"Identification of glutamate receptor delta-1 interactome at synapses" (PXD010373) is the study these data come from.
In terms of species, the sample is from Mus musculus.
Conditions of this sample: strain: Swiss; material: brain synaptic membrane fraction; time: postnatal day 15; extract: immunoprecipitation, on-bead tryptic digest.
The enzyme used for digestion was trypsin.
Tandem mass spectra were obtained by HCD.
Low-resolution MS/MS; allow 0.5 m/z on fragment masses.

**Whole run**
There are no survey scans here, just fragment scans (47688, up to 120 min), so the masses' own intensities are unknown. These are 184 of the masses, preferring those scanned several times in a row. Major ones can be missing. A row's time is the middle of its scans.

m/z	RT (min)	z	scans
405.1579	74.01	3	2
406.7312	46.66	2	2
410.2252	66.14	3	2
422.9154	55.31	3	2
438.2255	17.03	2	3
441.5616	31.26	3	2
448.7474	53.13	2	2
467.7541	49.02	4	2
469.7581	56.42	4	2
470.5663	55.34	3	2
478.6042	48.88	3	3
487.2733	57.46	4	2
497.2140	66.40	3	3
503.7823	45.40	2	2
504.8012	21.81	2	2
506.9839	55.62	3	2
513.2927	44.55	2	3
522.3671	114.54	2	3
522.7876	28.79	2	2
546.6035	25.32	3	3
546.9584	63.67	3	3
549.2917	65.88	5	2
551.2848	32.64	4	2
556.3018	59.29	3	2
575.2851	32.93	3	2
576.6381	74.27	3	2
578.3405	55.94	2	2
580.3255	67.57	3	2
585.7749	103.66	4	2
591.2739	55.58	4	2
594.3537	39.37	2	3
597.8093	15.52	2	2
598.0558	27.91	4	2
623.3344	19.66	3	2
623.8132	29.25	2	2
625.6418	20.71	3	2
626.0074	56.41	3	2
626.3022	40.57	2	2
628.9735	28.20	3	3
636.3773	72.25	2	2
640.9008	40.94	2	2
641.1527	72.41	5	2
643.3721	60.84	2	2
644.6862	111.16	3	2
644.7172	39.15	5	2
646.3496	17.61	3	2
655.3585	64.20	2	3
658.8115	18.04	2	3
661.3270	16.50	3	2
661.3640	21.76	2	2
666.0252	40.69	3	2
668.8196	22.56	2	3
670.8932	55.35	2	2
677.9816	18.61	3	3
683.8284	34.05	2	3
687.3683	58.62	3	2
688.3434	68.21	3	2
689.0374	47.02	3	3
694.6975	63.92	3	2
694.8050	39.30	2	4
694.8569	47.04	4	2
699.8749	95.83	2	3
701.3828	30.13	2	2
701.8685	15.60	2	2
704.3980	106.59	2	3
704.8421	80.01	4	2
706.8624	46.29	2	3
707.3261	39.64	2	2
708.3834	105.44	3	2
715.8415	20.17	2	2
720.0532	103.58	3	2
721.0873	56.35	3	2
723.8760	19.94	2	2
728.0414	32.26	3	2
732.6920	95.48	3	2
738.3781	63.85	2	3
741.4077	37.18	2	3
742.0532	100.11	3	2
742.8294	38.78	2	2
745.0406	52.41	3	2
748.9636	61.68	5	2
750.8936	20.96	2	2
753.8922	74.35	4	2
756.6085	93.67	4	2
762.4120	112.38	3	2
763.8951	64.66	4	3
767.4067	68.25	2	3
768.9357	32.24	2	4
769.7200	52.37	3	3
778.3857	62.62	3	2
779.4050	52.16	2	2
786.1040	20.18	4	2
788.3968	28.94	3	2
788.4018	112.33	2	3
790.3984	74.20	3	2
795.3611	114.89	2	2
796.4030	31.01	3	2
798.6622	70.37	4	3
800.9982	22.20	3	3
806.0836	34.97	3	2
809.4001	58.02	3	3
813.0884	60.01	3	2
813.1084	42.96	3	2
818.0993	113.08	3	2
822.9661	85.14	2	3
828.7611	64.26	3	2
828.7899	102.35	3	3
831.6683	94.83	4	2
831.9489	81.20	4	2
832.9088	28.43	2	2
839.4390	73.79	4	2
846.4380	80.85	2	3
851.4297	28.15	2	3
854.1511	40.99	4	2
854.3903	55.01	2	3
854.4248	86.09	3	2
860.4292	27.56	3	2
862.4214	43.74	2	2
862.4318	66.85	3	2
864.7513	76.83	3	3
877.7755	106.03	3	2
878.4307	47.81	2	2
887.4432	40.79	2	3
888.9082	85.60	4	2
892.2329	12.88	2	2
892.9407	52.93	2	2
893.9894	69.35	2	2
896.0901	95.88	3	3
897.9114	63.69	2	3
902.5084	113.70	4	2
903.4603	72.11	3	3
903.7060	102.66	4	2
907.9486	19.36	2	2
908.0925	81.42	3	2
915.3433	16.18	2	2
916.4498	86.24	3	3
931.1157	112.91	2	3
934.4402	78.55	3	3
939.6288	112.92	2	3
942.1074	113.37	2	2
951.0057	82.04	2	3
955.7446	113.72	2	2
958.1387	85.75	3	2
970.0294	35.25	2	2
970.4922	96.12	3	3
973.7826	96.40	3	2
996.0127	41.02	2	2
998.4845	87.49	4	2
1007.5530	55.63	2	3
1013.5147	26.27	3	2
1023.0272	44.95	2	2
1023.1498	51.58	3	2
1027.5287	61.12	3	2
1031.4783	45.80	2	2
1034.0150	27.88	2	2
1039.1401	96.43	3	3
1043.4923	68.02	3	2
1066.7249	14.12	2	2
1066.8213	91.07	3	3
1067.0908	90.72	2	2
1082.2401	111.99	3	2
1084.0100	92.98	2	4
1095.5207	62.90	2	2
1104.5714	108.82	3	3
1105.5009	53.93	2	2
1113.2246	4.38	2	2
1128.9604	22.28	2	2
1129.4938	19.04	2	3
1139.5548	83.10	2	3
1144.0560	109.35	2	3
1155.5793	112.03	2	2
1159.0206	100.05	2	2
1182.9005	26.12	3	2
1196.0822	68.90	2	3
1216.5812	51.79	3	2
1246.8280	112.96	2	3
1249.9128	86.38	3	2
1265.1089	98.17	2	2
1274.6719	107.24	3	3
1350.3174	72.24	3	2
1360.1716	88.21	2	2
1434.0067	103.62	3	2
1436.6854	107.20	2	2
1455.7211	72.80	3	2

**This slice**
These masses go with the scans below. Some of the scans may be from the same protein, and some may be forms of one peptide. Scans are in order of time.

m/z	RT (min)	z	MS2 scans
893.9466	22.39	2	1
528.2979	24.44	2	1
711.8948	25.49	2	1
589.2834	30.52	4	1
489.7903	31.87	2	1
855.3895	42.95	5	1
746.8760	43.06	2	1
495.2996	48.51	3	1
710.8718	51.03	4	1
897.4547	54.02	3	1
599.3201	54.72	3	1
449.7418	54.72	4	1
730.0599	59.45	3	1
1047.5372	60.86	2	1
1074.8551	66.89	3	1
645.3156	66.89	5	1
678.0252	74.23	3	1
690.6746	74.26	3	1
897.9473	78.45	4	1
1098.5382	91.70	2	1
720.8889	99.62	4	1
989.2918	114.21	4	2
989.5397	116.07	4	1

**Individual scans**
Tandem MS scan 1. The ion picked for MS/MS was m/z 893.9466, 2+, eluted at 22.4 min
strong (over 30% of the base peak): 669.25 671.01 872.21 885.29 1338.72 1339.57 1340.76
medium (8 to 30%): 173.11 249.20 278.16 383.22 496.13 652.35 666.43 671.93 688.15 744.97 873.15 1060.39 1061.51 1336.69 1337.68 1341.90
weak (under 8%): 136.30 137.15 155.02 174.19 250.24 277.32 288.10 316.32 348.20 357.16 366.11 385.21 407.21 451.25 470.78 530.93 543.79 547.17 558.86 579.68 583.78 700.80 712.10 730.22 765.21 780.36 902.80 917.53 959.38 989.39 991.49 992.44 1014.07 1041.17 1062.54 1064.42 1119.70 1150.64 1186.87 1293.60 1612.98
Rank 1: RNTTPTGAAPPAGMTSTR, strong, 90%
Peak assignments:
- 558.86: y12++
- 652.35: y6
- 671.01: b6
- 671.93: b6 13C
- 885.29: precursor-H2O++
- 917.53: y9
- 1064.42: b11

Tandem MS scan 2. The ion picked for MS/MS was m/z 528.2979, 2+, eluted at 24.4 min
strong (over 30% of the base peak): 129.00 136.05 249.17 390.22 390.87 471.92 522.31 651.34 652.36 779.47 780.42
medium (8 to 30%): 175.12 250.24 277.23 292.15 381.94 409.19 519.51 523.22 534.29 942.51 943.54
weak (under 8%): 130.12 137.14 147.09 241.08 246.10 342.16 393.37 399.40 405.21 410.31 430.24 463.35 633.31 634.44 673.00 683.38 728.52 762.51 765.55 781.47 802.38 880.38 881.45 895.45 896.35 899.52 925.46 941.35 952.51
Rank 1: LYKELYAR, very strong, 99%
Peak assignments:
- 136.05: immonium Y
- 175.12: y1
- 246.10: y2
- 249.17: a2
- 277.23: b2
- 390.22: y6++
- 405.21: b3
- 409.19: y3
- 410.31: y3 13C
- 471.92: y7++
- 519.51: precursor-H2O++
- 522.31: y4
- 523.22: y4 13C
- 534.29: b4
- 633.31: y5-H2O
- 651.34: y5
- 652.36: y5 13C
- 762.51: y6-NH3
- 779.47: y6
- 780.42: y6 13C
- 881.45: b7
- 925.46: y7-NH3
- 942.51: y7

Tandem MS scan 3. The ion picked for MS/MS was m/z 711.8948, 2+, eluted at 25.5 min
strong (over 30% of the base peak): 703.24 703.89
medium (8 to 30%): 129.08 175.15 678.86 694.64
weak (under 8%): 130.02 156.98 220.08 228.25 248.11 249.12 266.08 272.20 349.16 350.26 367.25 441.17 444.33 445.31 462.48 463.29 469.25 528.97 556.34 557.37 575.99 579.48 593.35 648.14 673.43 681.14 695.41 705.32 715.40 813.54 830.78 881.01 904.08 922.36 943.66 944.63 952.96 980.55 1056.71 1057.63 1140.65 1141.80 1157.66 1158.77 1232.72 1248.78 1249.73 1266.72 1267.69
Rank 1: QHTLLQEELRR, very strong, 99%
Peak assignments:
- 175.15: y1
- 249.12: b2-NH3
- 266.08: b2
- 350.26: b3-NH3
- 444.33: y3
- 445.31: y3 13C
- 648.14: y10++
- 703.24: precursor-H2O++
- 813.54: y6-NH3
- 1248.78: b10

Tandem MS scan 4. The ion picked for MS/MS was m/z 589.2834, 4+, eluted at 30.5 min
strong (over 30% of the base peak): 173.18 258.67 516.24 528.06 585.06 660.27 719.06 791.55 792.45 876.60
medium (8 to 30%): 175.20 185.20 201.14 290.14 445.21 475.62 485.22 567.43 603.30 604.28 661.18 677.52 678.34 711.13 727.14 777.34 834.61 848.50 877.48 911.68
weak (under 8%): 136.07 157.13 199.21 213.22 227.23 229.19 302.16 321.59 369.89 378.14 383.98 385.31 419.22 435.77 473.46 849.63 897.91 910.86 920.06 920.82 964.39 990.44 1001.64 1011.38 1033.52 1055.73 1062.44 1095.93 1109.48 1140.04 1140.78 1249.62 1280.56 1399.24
Rank 1: SLHRPFDDREAQELGSPEDR, very strong, 99%
Peak assignments:
- 157.13: y1-H2O
- 173.18: a2
- 175.20: y1
- 201.14: b2
- 258.67: y4++
- 290.14: y2
- 302.16: y5++
- 369.89: b6++
- 419.22: y3
- 485.22: b12+++ or b8++
- 516.24: y4
- 528.06: b13+++
- 585.06: precursor-H2O++++
- 603.30: y5
- 660.27: y6
- 661.18: y6 13C
- 719.06: y18+++
- 727.14: b12++
- 791.55: b13++
- 876.60: b15++
- 910.86: b16-H2O++
- 920.06: b16++

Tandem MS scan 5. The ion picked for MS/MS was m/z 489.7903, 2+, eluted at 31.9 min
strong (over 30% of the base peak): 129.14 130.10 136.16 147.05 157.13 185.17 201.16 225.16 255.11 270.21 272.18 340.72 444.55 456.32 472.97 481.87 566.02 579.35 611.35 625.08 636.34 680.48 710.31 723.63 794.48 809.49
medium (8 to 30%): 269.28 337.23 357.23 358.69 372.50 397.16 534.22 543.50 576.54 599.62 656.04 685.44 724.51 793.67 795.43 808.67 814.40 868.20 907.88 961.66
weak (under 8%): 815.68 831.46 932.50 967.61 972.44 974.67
Rank 1: ALASGPPPLR, very strong, 98%
Peak assignments:
- 157.13: a2 or y1-H2O
- 185.17: b2
- 270.21: y2-H2O
- 579.35: y5
- 636.34: y6
- 794.48: y8
- 795.43: y8 13C

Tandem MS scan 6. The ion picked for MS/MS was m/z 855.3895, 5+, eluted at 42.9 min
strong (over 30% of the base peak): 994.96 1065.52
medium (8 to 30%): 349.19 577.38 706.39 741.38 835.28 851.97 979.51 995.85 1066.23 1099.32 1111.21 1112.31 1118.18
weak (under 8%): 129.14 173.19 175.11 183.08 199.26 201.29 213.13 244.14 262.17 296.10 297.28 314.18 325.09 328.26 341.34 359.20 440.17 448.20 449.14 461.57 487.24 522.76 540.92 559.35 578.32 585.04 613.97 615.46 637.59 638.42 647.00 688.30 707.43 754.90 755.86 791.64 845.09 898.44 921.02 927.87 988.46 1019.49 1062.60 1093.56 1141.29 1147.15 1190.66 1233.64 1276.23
Rank 1: SLHRPFDDREAQELGSPEDRLQDSSDPDTGSEEEVSSR, strong, 90%
Peak assignments:
- 173.19: a2
- 262.17: y2
- 349.19: y3
- 448.20: y4
- 449.14: y4 13C
- 540.92: y10++
- 577.38: y5
- 578.32: y5 13C
- 647.00: y12++
- 706.39: y6
- 707.43: y6 13C
- 835.28: y7
- 851.97: precursor-H2O^5
- 979.51: y9
- 1062.60: y10-H2O
- 1065.52: b28+++
- 1099.32: b29+++
- 1118.18: b30+++

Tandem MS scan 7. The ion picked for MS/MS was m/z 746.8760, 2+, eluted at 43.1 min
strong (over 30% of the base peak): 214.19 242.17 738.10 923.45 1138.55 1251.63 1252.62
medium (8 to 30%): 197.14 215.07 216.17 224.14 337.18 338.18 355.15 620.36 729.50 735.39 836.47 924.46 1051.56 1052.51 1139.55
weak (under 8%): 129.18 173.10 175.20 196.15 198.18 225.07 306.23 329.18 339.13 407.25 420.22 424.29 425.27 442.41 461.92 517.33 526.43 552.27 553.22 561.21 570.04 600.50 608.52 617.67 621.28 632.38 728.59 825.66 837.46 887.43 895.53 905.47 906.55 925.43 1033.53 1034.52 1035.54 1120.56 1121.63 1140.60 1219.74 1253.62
Rank 1: QILSQSTDSLNMR, very strong, 99%
Peak assignments:
- 175.20: y1
- 214.19: a2
- 224.14: b2-H2O
- 242.17: b2
- 306.23: y2
- 337.18: b3-H2O
- 338.18: b3-NH3
- 355.15: b3
- 420.22: y3
- 424.29: b4-H2O
- 425.27: b4-NH3
- 442.41: b4
- 526.43: y9++
- 552.27: b5-H2O
- 553.22: b5-H2O 13C
- 620.36: y5
- 621.28: y5 13C
- 735.39: y6
- 738.10: precursor-H2O++
- 836.47: y7
- 837.46: y7 13C
- 905.47: y8-H2O
- 923.45: y8
- 924.46: y8 13C
- 1033.53: y9-H2O
- 1034.52: y9-NH3
- 1035.54: y9-NH3 13C
- 1051.56: y9
- 1052.51: y9 13C
- 1120.56: y10-H2O
- 1121.63: y10-H2O 13C
- 1138.55: y10
- 1139.55: y10 13C
- 1251.63: y11
- 1252.62: y11 13C

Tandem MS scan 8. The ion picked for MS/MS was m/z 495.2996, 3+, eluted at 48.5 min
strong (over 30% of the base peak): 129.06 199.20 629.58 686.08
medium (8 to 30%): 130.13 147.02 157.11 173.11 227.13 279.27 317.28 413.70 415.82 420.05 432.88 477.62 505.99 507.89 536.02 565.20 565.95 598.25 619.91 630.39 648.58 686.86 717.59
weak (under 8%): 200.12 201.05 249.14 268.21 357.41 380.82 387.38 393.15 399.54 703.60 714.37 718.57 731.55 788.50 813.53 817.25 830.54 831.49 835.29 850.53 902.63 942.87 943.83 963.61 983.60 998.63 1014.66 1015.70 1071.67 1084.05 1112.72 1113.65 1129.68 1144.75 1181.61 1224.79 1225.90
Rank 1: LLKDALREVEGLK, very strong, 99%
Peak assignments:
- 129.06: y1-H2O
- 147.02: y1
- 199.20: a2
- 227.13: b2
- 317.28: y3
- 415.82: y7++
- 420.05: y11+++
- 507.89: y9++
- 565.20: y10++
- 629.58: y11++
- 686.08: y12++
- 813.53: y7-NH3
- 830.54: y7
- 831.49: y7 13C
- 1014.66: y9
- 1015.70: y9 13C
- 1129.68: y10
- 1224.79: b11
- 1225.90: b11 13C

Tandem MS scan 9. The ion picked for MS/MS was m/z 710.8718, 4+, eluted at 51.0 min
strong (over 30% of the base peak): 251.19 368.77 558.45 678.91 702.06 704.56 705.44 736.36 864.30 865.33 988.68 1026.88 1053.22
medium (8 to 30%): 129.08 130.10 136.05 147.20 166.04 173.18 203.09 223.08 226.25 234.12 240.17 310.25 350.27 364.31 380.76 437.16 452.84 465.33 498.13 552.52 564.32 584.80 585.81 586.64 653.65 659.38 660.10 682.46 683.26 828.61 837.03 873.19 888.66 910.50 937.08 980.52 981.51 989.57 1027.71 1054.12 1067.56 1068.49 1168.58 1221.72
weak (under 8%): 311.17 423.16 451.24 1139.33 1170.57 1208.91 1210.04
Rank 1: LHVDVPKDVTRPTITTSDEPDTLYK, very strong, 99%
Peak assignments:
- 129.08: y1-H2O
- 136.05: immonium Y
- 147.20: y1
- 251.19: b2
- 310.25: y2
- 350.27: b3
- 368.77: y6++
- 423.16: y3
- 452.84: b8++
- 465.33: b4
- 558.45: b15+++
- 564.32: b5
- 584.80: y10++
- 736.36: y6
- 837.03: b15++
- 864.30: y23+++
- 980.52: y8
- 988.68: b18++
- 1026.88: y18++
- 1053.22: b19++
- 1067.56: y9
- 1068.49: y9 13C
- 1139.33: y20++
- 1168.58: y10
- 1210.04: b22++

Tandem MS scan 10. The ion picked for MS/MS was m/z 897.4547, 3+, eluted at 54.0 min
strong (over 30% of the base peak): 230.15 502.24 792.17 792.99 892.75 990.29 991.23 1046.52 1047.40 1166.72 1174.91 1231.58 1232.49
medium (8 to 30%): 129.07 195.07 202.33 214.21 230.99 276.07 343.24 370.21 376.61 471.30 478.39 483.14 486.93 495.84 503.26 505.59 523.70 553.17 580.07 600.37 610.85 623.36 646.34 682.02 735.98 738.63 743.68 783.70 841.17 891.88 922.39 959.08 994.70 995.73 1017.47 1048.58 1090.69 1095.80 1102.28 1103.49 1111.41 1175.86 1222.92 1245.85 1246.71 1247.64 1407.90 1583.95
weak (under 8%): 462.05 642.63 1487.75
Rank 1: TQIQQLPEHIKEPMWETVPEEK, strong, 90%
Peak assignments:
- 129.07: y1-H2O
- 230.15: b2
- 276.07: y2
- 343.24: b3
- 471.30: b4
- 502.24: y4
- 503.26: y4 13C
- 623.36: y10++
- 783.70: y19+++
- 990.29: y16++
- 1017.47: y8
- 1046.52: y17++
- 1174.91: y19++
- 1231.58: y20++

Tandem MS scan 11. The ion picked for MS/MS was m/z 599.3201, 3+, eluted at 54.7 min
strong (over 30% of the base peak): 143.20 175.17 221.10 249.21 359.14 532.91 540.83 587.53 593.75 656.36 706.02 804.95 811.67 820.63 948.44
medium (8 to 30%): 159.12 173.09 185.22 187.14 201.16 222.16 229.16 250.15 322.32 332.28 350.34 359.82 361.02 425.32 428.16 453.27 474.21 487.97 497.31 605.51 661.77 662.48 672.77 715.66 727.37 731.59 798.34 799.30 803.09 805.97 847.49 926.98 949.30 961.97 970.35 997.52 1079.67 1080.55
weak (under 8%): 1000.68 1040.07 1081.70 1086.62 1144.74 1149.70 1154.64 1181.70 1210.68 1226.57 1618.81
Rank 1: GLFRLESFESLRGER, very strong, 99%
Peak assignments:
- 143.20: a2
- 175.17: y1
- 332.28: y8+++
- 359.14: b6++ or y6++
- 474.21: b4
- 497.31: y8++
- 587.53: b5
- 593.75: precursor-H2O+++
- 605.51: y10++
- 661.77: y11++
- 811.67: b14++
- 1079.67: b9
- 1149.70: b10-NH3

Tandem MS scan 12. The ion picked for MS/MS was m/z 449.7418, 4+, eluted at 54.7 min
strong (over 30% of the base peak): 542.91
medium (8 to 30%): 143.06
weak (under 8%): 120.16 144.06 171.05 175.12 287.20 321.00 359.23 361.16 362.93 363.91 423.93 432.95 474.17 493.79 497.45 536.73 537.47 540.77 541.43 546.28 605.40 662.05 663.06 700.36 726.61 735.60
Same neutral mass as scan 11, in a different charge state and at about the same time. Recurring here: scan 11's y8++, y10++ and y11++.
Rank 1: GLFRLESFESLRGER, very strong, 99%
Peak assignments:
- 143.06: a2
- 171.05: b2
- 423.93: y7++
- 493.79: y12+++
- 497.45: y8++
- 542.91: y13+++
- 605.40: y10++
- 662.05: y11++

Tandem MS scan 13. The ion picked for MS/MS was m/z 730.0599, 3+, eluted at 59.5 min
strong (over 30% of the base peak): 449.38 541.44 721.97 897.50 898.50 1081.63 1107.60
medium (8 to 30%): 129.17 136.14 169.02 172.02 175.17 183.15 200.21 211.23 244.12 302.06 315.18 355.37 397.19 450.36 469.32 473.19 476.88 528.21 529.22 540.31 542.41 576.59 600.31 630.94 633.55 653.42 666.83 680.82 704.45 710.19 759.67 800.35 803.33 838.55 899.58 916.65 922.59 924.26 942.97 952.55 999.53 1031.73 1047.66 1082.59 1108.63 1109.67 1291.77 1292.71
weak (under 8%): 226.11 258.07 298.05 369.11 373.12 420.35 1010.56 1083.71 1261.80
Rank 1: RQLAALGQNEPLPAEAPWAR, very strong, 99%
Peak assignments:
- 129.17: a1
- 175.17: y1
- 449.38: y8++
- 469.32: b4
- 476.88: b9++
- 540.31: b5
- 541.44: b10++
- 600.31: y5
- 653.42: b6
- 666.83: y12-H2O++
- 800.35: y7
- 838.55: b8
- 897.50: y8
- 898.50: y8 13C
- 952.55: b9 or y18++
- 1010.56: y9
- 1081.63: b10
- 1082.59: b10 13C
- 1107.60: y10
- 1108.63: y10 13C
- 1291.77: b12
- 1292.71: b12 13C

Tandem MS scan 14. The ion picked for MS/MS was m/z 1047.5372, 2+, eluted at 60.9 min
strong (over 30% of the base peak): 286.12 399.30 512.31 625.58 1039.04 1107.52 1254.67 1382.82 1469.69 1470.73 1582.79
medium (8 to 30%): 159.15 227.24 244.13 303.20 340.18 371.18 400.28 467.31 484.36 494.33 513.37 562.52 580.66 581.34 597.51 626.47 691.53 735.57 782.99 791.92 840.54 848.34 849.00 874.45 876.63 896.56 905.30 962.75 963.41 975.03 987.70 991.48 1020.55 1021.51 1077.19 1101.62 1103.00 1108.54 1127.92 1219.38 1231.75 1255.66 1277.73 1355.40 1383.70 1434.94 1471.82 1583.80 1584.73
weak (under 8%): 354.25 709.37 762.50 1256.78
Rank 1: LGDLLISQFSGSNAEQMRK, very strong, 99%
Peak assignments:
- 286.12: b3
- 303.20: y2
- 371.18: a4
- 399.30: b4
- 400.28: b4 13C
- 484.36: a5
- 494.33: b5-H2O
- 512.31: b5
- 513.37: b5 13C
- 562.52: y4
- 597.51: a6
- 625.58: b6
- 626.47: b6 13C
- 691.53: y5
- 735.57: y13++
- 762.50: y6
- 791.92: y14++
- 840.54: b8
- 876.63: y7
- 905.30: y16++
- 962.75: y17++
- 963.41: y8
- 987.70: b9
- 1020.55: y9
- 1021.51: y9 13C
- 1107.52: y10
- 1108.54: y10 13C
- 1254.67: y11
- 1255.66: y11 13C
- 1382.82: y12
- 1383.70: y12 13C
- 1469.69: y13
- 1470.73: y13 13C
- 1582.79: y14
- 1583.80: y14 13C

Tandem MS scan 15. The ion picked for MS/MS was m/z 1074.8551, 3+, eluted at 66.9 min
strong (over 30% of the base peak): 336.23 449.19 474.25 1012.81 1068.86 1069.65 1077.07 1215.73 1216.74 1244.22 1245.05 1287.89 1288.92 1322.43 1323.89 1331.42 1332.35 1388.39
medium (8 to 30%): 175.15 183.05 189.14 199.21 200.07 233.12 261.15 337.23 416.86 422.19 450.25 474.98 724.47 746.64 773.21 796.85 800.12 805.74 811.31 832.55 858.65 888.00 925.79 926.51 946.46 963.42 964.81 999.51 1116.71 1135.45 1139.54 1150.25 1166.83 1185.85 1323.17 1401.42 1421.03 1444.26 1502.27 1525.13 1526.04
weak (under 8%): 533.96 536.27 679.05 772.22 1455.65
Rank 1: GMFLISSGPPEMYEVHAASRDDRTTWIR, strong, 90%
Peak assignments:
- 175.15: y1
- 189.14: b2
- 336.23: b3
- 416.86: y6++
- 449.19: b4
- 450.25: b4 13C
- 474.25: y3
- 724.47: y12++
- 832.55: y6
- 888.00: y23+++
- 925.79: y24+++
- 963.42: y25+++
- 1068.86: precursor-H2O+++
- 1116.71: b11
- 1215.73: y20++
- 1244.22: y21++
- 1287.89: y22++
- 1331.42: y23++
- 1444.26: y25++
- 1525.13: b27++

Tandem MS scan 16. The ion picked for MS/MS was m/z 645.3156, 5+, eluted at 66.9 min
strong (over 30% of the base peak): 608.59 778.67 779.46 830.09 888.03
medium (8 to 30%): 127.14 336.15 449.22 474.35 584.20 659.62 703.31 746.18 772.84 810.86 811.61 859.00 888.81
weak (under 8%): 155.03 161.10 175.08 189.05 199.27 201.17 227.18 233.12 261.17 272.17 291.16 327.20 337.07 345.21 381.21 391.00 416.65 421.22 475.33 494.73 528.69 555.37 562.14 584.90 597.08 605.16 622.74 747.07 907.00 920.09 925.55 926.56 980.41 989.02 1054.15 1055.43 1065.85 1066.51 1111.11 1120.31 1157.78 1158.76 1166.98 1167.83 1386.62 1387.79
The same neutral mass as scan 15, in a different charge state and at about the same time. Recurring here: scan 15's b2, b3, b4, y1, y3, y6++, y23+++ and y24+++.
Rank 1: GMFLISSGPPEMYEVHAASRDDRTTWIR, very strong, 99%
Peak assignments:
- 161.10: a2
- 175.08: y1
- 189.05: b2
- 336.15: b3
- 416.65: y6++
- 421.22: a4
- 449.22: b4
- 474.35: y3
- 475.33: y3 13C
- 605.16: y15+++
- 659.62: y16+++
- 703.31: y17+++
- 746.18: y18+++
- 772.84: y19-NH3+++ or y19-H2O+++
- 778.67: y19+++
- 810.86: y20+++ or b15-H2O++
- 830.09: y21+++
- 859.00: y22+++
- 888.03: y23+++
- 907.00: y15++
- 925.55: y24+++

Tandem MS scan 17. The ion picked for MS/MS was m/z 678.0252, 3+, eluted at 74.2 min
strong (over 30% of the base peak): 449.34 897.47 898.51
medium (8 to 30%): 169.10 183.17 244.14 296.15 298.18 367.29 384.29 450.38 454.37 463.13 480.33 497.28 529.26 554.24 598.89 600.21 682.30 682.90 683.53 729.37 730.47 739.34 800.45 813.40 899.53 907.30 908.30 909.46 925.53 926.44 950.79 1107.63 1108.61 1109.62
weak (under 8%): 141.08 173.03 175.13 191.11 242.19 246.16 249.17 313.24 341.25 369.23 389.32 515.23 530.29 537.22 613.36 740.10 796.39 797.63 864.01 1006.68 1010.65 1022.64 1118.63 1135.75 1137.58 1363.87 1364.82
Against scan 13, the neutral mass is about 156.10 Da lighter. Shared peaks include that scan's y1, y5, y7, y8, y8++, y9 and y10. Moved by the same mass: that scan's b4 to 313.24 (b3 here), b5 to 384.29 (b4 here), b6 to 497.28 (b5 here), b8 to 682.30 (b7 here), b10 to 925.53 (b9 here).
Rank 1: QLAALGQNEPLPAEAPWAR, very strong, 99%
Peak assignments:
- 175.13: y1
- 242.19: b2
- 246.16: y2
- 249.17: b5++
- 296.15: b3-NH3
- 313.24: b3
- 367.29: b4-NH3
- 384.29: b4
- 449.34: y8++
- 454.37: b9-H2O++
- 463.13: b9++
- 480.33: b5-NH3
- 497.28: b5
- 529.26: y4
- 530.29: y4 13C
- 537.22: b6-NH3
- 554.24: b6 or y10++
- 600.21: y5
- 682.30: b7
- 729.37: y6
- 730.47: y6 13C
- 796.39: b8
- 800.45: y7
- 897.47: y8
- 898.51: y8 13C
- 925.53: b9
- 926.44: b9 13C
- 1010.65: y9
- 1022.64: b10
- 1107.63: y10
- 1108.61: y10 13C
- 1118.63: b11-NH3
- 1135.75: b11

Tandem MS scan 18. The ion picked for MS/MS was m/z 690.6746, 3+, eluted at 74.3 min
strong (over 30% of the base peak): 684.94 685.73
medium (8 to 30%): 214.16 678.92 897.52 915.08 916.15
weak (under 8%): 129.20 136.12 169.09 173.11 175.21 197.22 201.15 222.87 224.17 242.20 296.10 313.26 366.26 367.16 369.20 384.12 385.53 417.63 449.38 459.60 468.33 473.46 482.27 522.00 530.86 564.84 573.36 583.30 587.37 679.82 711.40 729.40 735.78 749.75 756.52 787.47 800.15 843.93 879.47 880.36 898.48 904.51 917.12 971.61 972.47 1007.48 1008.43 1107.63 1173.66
Relative to scan 17, the neutral mass is about 37.95 Da heavier. Recurring here: scan 17's b2, b3, y1, y6, y8, y8++ and y10. Shifted by that mass, divided by the ion's charge: that scan's b9++ to 482.27, b11 to 1173.66.
Rank 1: QLAALGQNEPLPAEAPWAR and a calcium ion in place of two protons (+37.947 Da), position not fixed by the fragments, strong, 90%
Peak assignments:
- 175.21: y1
- 214.16: a2
- 224.17: b2-H2O
- 242.20: b2
- 313.26: b3
- 449.38: y8++
- 482.27: b9++
- 530.86: b10++
- 583.30: y5-NH3
- 587.37: b11++
- 684.94: precursor-H2O+++
- 711.40: y6-H2O
- 729.40: y6
- 787.47: y14++
- 843.93: y15++
- 897.52: y8
- 898.48: y8 13C
- 915.08: y17++
- 971.61: y18++
- 1107.63: y10
- 1173.66: b11

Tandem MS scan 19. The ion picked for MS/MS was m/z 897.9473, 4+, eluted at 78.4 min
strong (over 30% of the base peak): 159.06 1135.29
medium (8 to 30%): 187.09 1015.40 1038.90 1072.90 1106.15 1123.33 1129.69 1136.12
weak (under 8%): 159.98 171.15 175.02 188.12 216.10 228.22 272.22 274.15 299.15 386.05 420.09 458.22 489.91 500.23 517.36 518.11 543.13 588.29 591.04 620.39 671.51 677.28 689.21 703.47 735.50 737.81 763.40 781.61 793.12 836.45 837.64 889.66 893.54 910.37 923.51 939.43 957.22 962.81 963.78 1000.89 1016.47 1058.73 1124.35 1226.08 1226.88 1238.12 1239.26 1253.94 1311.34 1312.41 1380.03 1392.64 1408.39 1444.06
Relative to scan 7, this peptide measures about 2096.02 Da heavier. Recurring here: that scan's y3, y5, y6, y7 and y8.
Rank 1: SVSTTNIAGHFNDESPLGLRQILSQSTDSLNMR, very strong, 99%
Peak assignments:
- 159.06: a2
- 187.09: b2
- 274.15: b3
- 420.09: y3
- 620.39: y5
- 677.28: y18+++
- 703.47: b7
- 735.50: y6
- 836.45: y7
- 893.54: precursor-H2O++++
- 910.37: y16++
- 923.51: y8
- 939.43: y25+++
- 1015.40: y18++
- 1038.90: y28+++
- 1058.73: y19++
- 1106.15: y30+++
- 1123.33: y20++
- 1135.29: y31+++
- 1226.08: b23++
- 1311.34: y23++
- 1380.03: y24++
- 1408.39: y25++
- 1444.06: y26++

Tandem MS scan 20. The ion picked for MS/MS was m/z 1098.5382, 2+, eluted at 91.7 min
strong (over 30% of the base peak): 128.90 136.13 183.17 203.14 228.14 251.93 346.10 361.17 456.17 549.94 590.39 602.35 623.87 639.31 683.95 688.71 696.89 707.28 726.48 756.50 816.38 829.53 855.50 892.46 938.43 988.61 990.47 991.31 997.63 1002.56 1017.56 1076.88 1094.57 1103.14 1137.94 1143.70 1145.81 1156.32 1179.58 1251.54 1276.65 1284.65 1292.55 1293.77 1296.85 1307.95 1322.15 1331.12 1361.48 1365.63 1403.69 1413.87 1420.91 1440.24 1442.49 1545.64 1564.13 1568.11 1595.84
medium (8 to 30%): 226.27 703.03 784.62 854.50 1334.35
Rank 1: none found

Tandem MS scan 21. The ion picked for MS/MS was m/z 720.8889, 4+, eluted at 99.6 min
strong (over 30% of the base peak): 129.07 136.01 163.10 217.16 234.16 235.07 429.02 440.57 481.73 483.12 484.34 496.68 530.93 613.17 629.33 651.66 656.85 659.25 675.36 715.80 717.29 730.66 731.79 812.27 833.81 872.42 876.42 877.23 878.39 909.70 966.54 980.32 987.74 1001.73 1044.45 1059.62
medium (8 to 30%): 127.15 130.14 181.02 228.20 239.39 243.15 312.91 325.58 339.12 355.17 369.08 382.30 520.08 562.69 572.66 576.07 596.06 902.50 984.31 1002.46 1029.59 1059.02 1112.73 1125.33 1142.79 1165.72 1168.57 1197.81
Rank 1: AHDRAVLDSYEYFAVLAAKELGISIK picked at isotope +1, strong, 90%
Peak assignments:
- 129.07: y1-H2O
- 136.01: immonium Y
- 181.02: a2
- 243.15: y2-NH3
- 325.58: b6++
- 382.30: b7++
- 629.33: b11++
- 656.85: y13++
- 730.66: y14++
- 812.27: y15++
- 876.42: y16++
- 1001.73: y18++
- 1029.59: y10
- 1059.02: y19++
- 1142.79: y11

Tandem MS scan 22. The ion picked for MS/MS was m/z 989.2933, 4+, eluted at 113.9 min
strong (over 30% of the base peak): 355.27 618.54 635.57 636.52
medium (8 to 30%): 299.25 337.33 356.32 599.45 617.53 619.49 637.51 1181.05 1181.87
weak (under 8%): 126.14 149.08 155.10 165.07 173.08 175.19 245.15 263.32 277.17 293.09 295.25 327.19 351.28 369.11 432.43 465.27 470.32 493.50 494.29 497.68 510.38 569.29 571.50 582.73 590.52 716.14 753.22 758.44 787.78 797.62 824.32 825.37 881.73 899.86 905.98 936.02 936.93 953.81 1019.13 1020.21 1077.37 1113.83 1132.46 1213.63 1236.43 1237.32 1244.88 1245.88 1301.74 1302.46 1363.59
Rank 1: NGNQLRSPQEEVLQPLINLYGLLHGLQAVVVQQER picked at isotope +1, weak, 60% / N(deam)GNQLRSPQEEVLQPLINLYGLLHGLQAVVVQQER, very weak, 5% / none of these, very weak, 35%
Peak assignments for the leading candidate:
- 155.10: b2-NH3
- 175.19: y1
- 618.54: b11-H2O++
- 758.44: y6
- 1019.13: y18++
- 1181.05: y21++ or y31+++
- 1244.88: y22++

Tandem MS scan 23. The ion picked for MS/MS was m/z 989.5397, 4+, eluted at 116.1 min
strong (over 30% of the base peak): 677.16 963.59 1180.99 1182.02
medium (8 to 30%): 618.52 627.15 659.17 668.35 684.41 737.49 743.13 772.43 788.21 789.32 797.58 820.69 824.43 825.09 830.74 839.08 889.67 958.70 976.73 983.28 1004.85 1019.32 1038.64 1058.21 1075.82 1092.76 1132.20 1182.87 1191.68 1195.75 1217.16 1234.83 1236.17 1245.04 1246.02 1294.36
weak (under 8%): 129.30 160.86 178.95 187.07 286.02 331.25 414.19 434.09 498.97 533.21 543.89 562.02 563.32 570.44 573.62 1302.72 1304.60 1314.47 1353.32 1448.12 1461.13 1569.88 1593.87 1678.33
Rank 1: NGNQLRSPQEEVLQPLINLYGLLHGLQAVVVQQER picked at isotope +2, weak, 55% / N(deam)GNQLRSPQEEVLQPLINLYGLLHGLQAVVVQQER picked at isotope +1, very weak, 20% / NGNQLRSPQEEVLQPLIN(deam)LYGLLHGLQAVVVQQER picked at isotope +1, very weak, 5% / none of these, very weak, 20%
Peak assignments for the leading candidate:
- 286.02: b3
- 434.09: b8++
- 659.17: y5
- 677.16: b12++
- 797.58: b14++
- 1019.32: y18++
- 1038.64: y9-H2O
- 1075.82: y19++
- 1132.20: y20++ or b31+++
- 1180.99: y21++ or y31+++
- 1245.04: y22++
- 1593.87: b14

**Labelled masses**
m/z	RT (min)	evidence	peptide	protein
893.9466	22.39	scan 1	RNTTPTGAAPPAGMTSTR	Map4
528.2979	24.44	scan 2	LYKELYAR	Arhgef2
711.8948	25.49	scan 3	QHTLLQEELRR	Arhgef2
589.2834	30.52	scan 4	SLHRPFDDREAQELGSPEDR	Arhgef2
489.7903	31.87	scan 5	ALASGPPPLR	Pard6a
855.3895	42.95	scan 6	SLHRPFDDREAQELGSPEDRLQDSSDPDTGSEEEVSSR	Arhgef2
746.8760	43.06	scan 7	QILSQSTDSLNMR	Arhgef2
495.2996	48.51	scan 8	LLKDALREVEGLK	Arhgef2
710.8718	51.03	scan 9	LHVDVPKDVTRPTITTSDEPDTLYK	Mrps10
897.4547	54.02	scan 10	TQIQQLPEHIKEPMWETVPEEK	Mrps10
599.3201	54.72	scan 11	GLFRLESFESLRGER	Arhgef2
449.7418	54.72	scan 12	GLFRLESFESLRGER	Arhgef2
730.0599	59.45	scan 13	RQLAALGQNEPLPAEAPWAR	Arhgef2
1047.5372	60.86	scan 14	LGDLLISQFSGSNAEQMRK	Arhgef2
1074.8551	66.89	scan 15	GMFLISSGPPEMYEVHAASRDDRTTWIR	Arhgef2
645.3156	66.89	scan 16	GMFLISSGPPEMYEVHAASRDDRTTWIR	Arhgef2
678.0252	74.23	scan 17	QLAALGQNEPLPAEAPWAR	Arhgef2
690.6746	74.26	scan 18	QLAALGQNEPLPAEAPWAR plus a calcium ion in place of two protons (+37.947 Da), site not determined	Arhgef2
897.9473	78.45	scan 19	SVSTTNIAGHFNDESPLGLRQILSQSTDSLNMR	Arhgef2
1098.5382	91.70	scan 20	unlabelled	-
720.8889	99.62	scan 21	AHDRAVLDSYEYFAVLAAKELGISIK picked at isotope +1	Mrps10
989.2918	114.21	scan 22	NGNQLRSPQEEVLQPLINLYGLLHGLQAVVVQQER picked at isotope +1 (uncertain)	Arhgef2, if the peptide is right
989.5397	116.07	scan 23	NGNQLRSPQEEVLQPLINLYGLLHGLQAVVVQQER picked at isotope +2 (uncertain)	Arhgef2, if the peptide is right

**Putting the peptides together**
- Scans 2, 3, 4, 6, 7, 8, 11, 12, 13, 14, 15, 16, 17, 18 and 19: 12 peptides of Rho guanine nucleotide exchange factor 2 (Arhgef2, Q60875). These scans cover residues 149-181, 319-337, 352-359, 538-565, 640-667, 809-819, 857-876 and 916-953 of its 985 residues. Scans 22 and 23 may belong here too.
- Scans 9, 10 and 21: 3 peptides of Small ribosomal subunit protein uS10m (Mrps10, Q80ZK0). These scans cover residues 9-33, 41-66 and 134-155 of its 160 residues.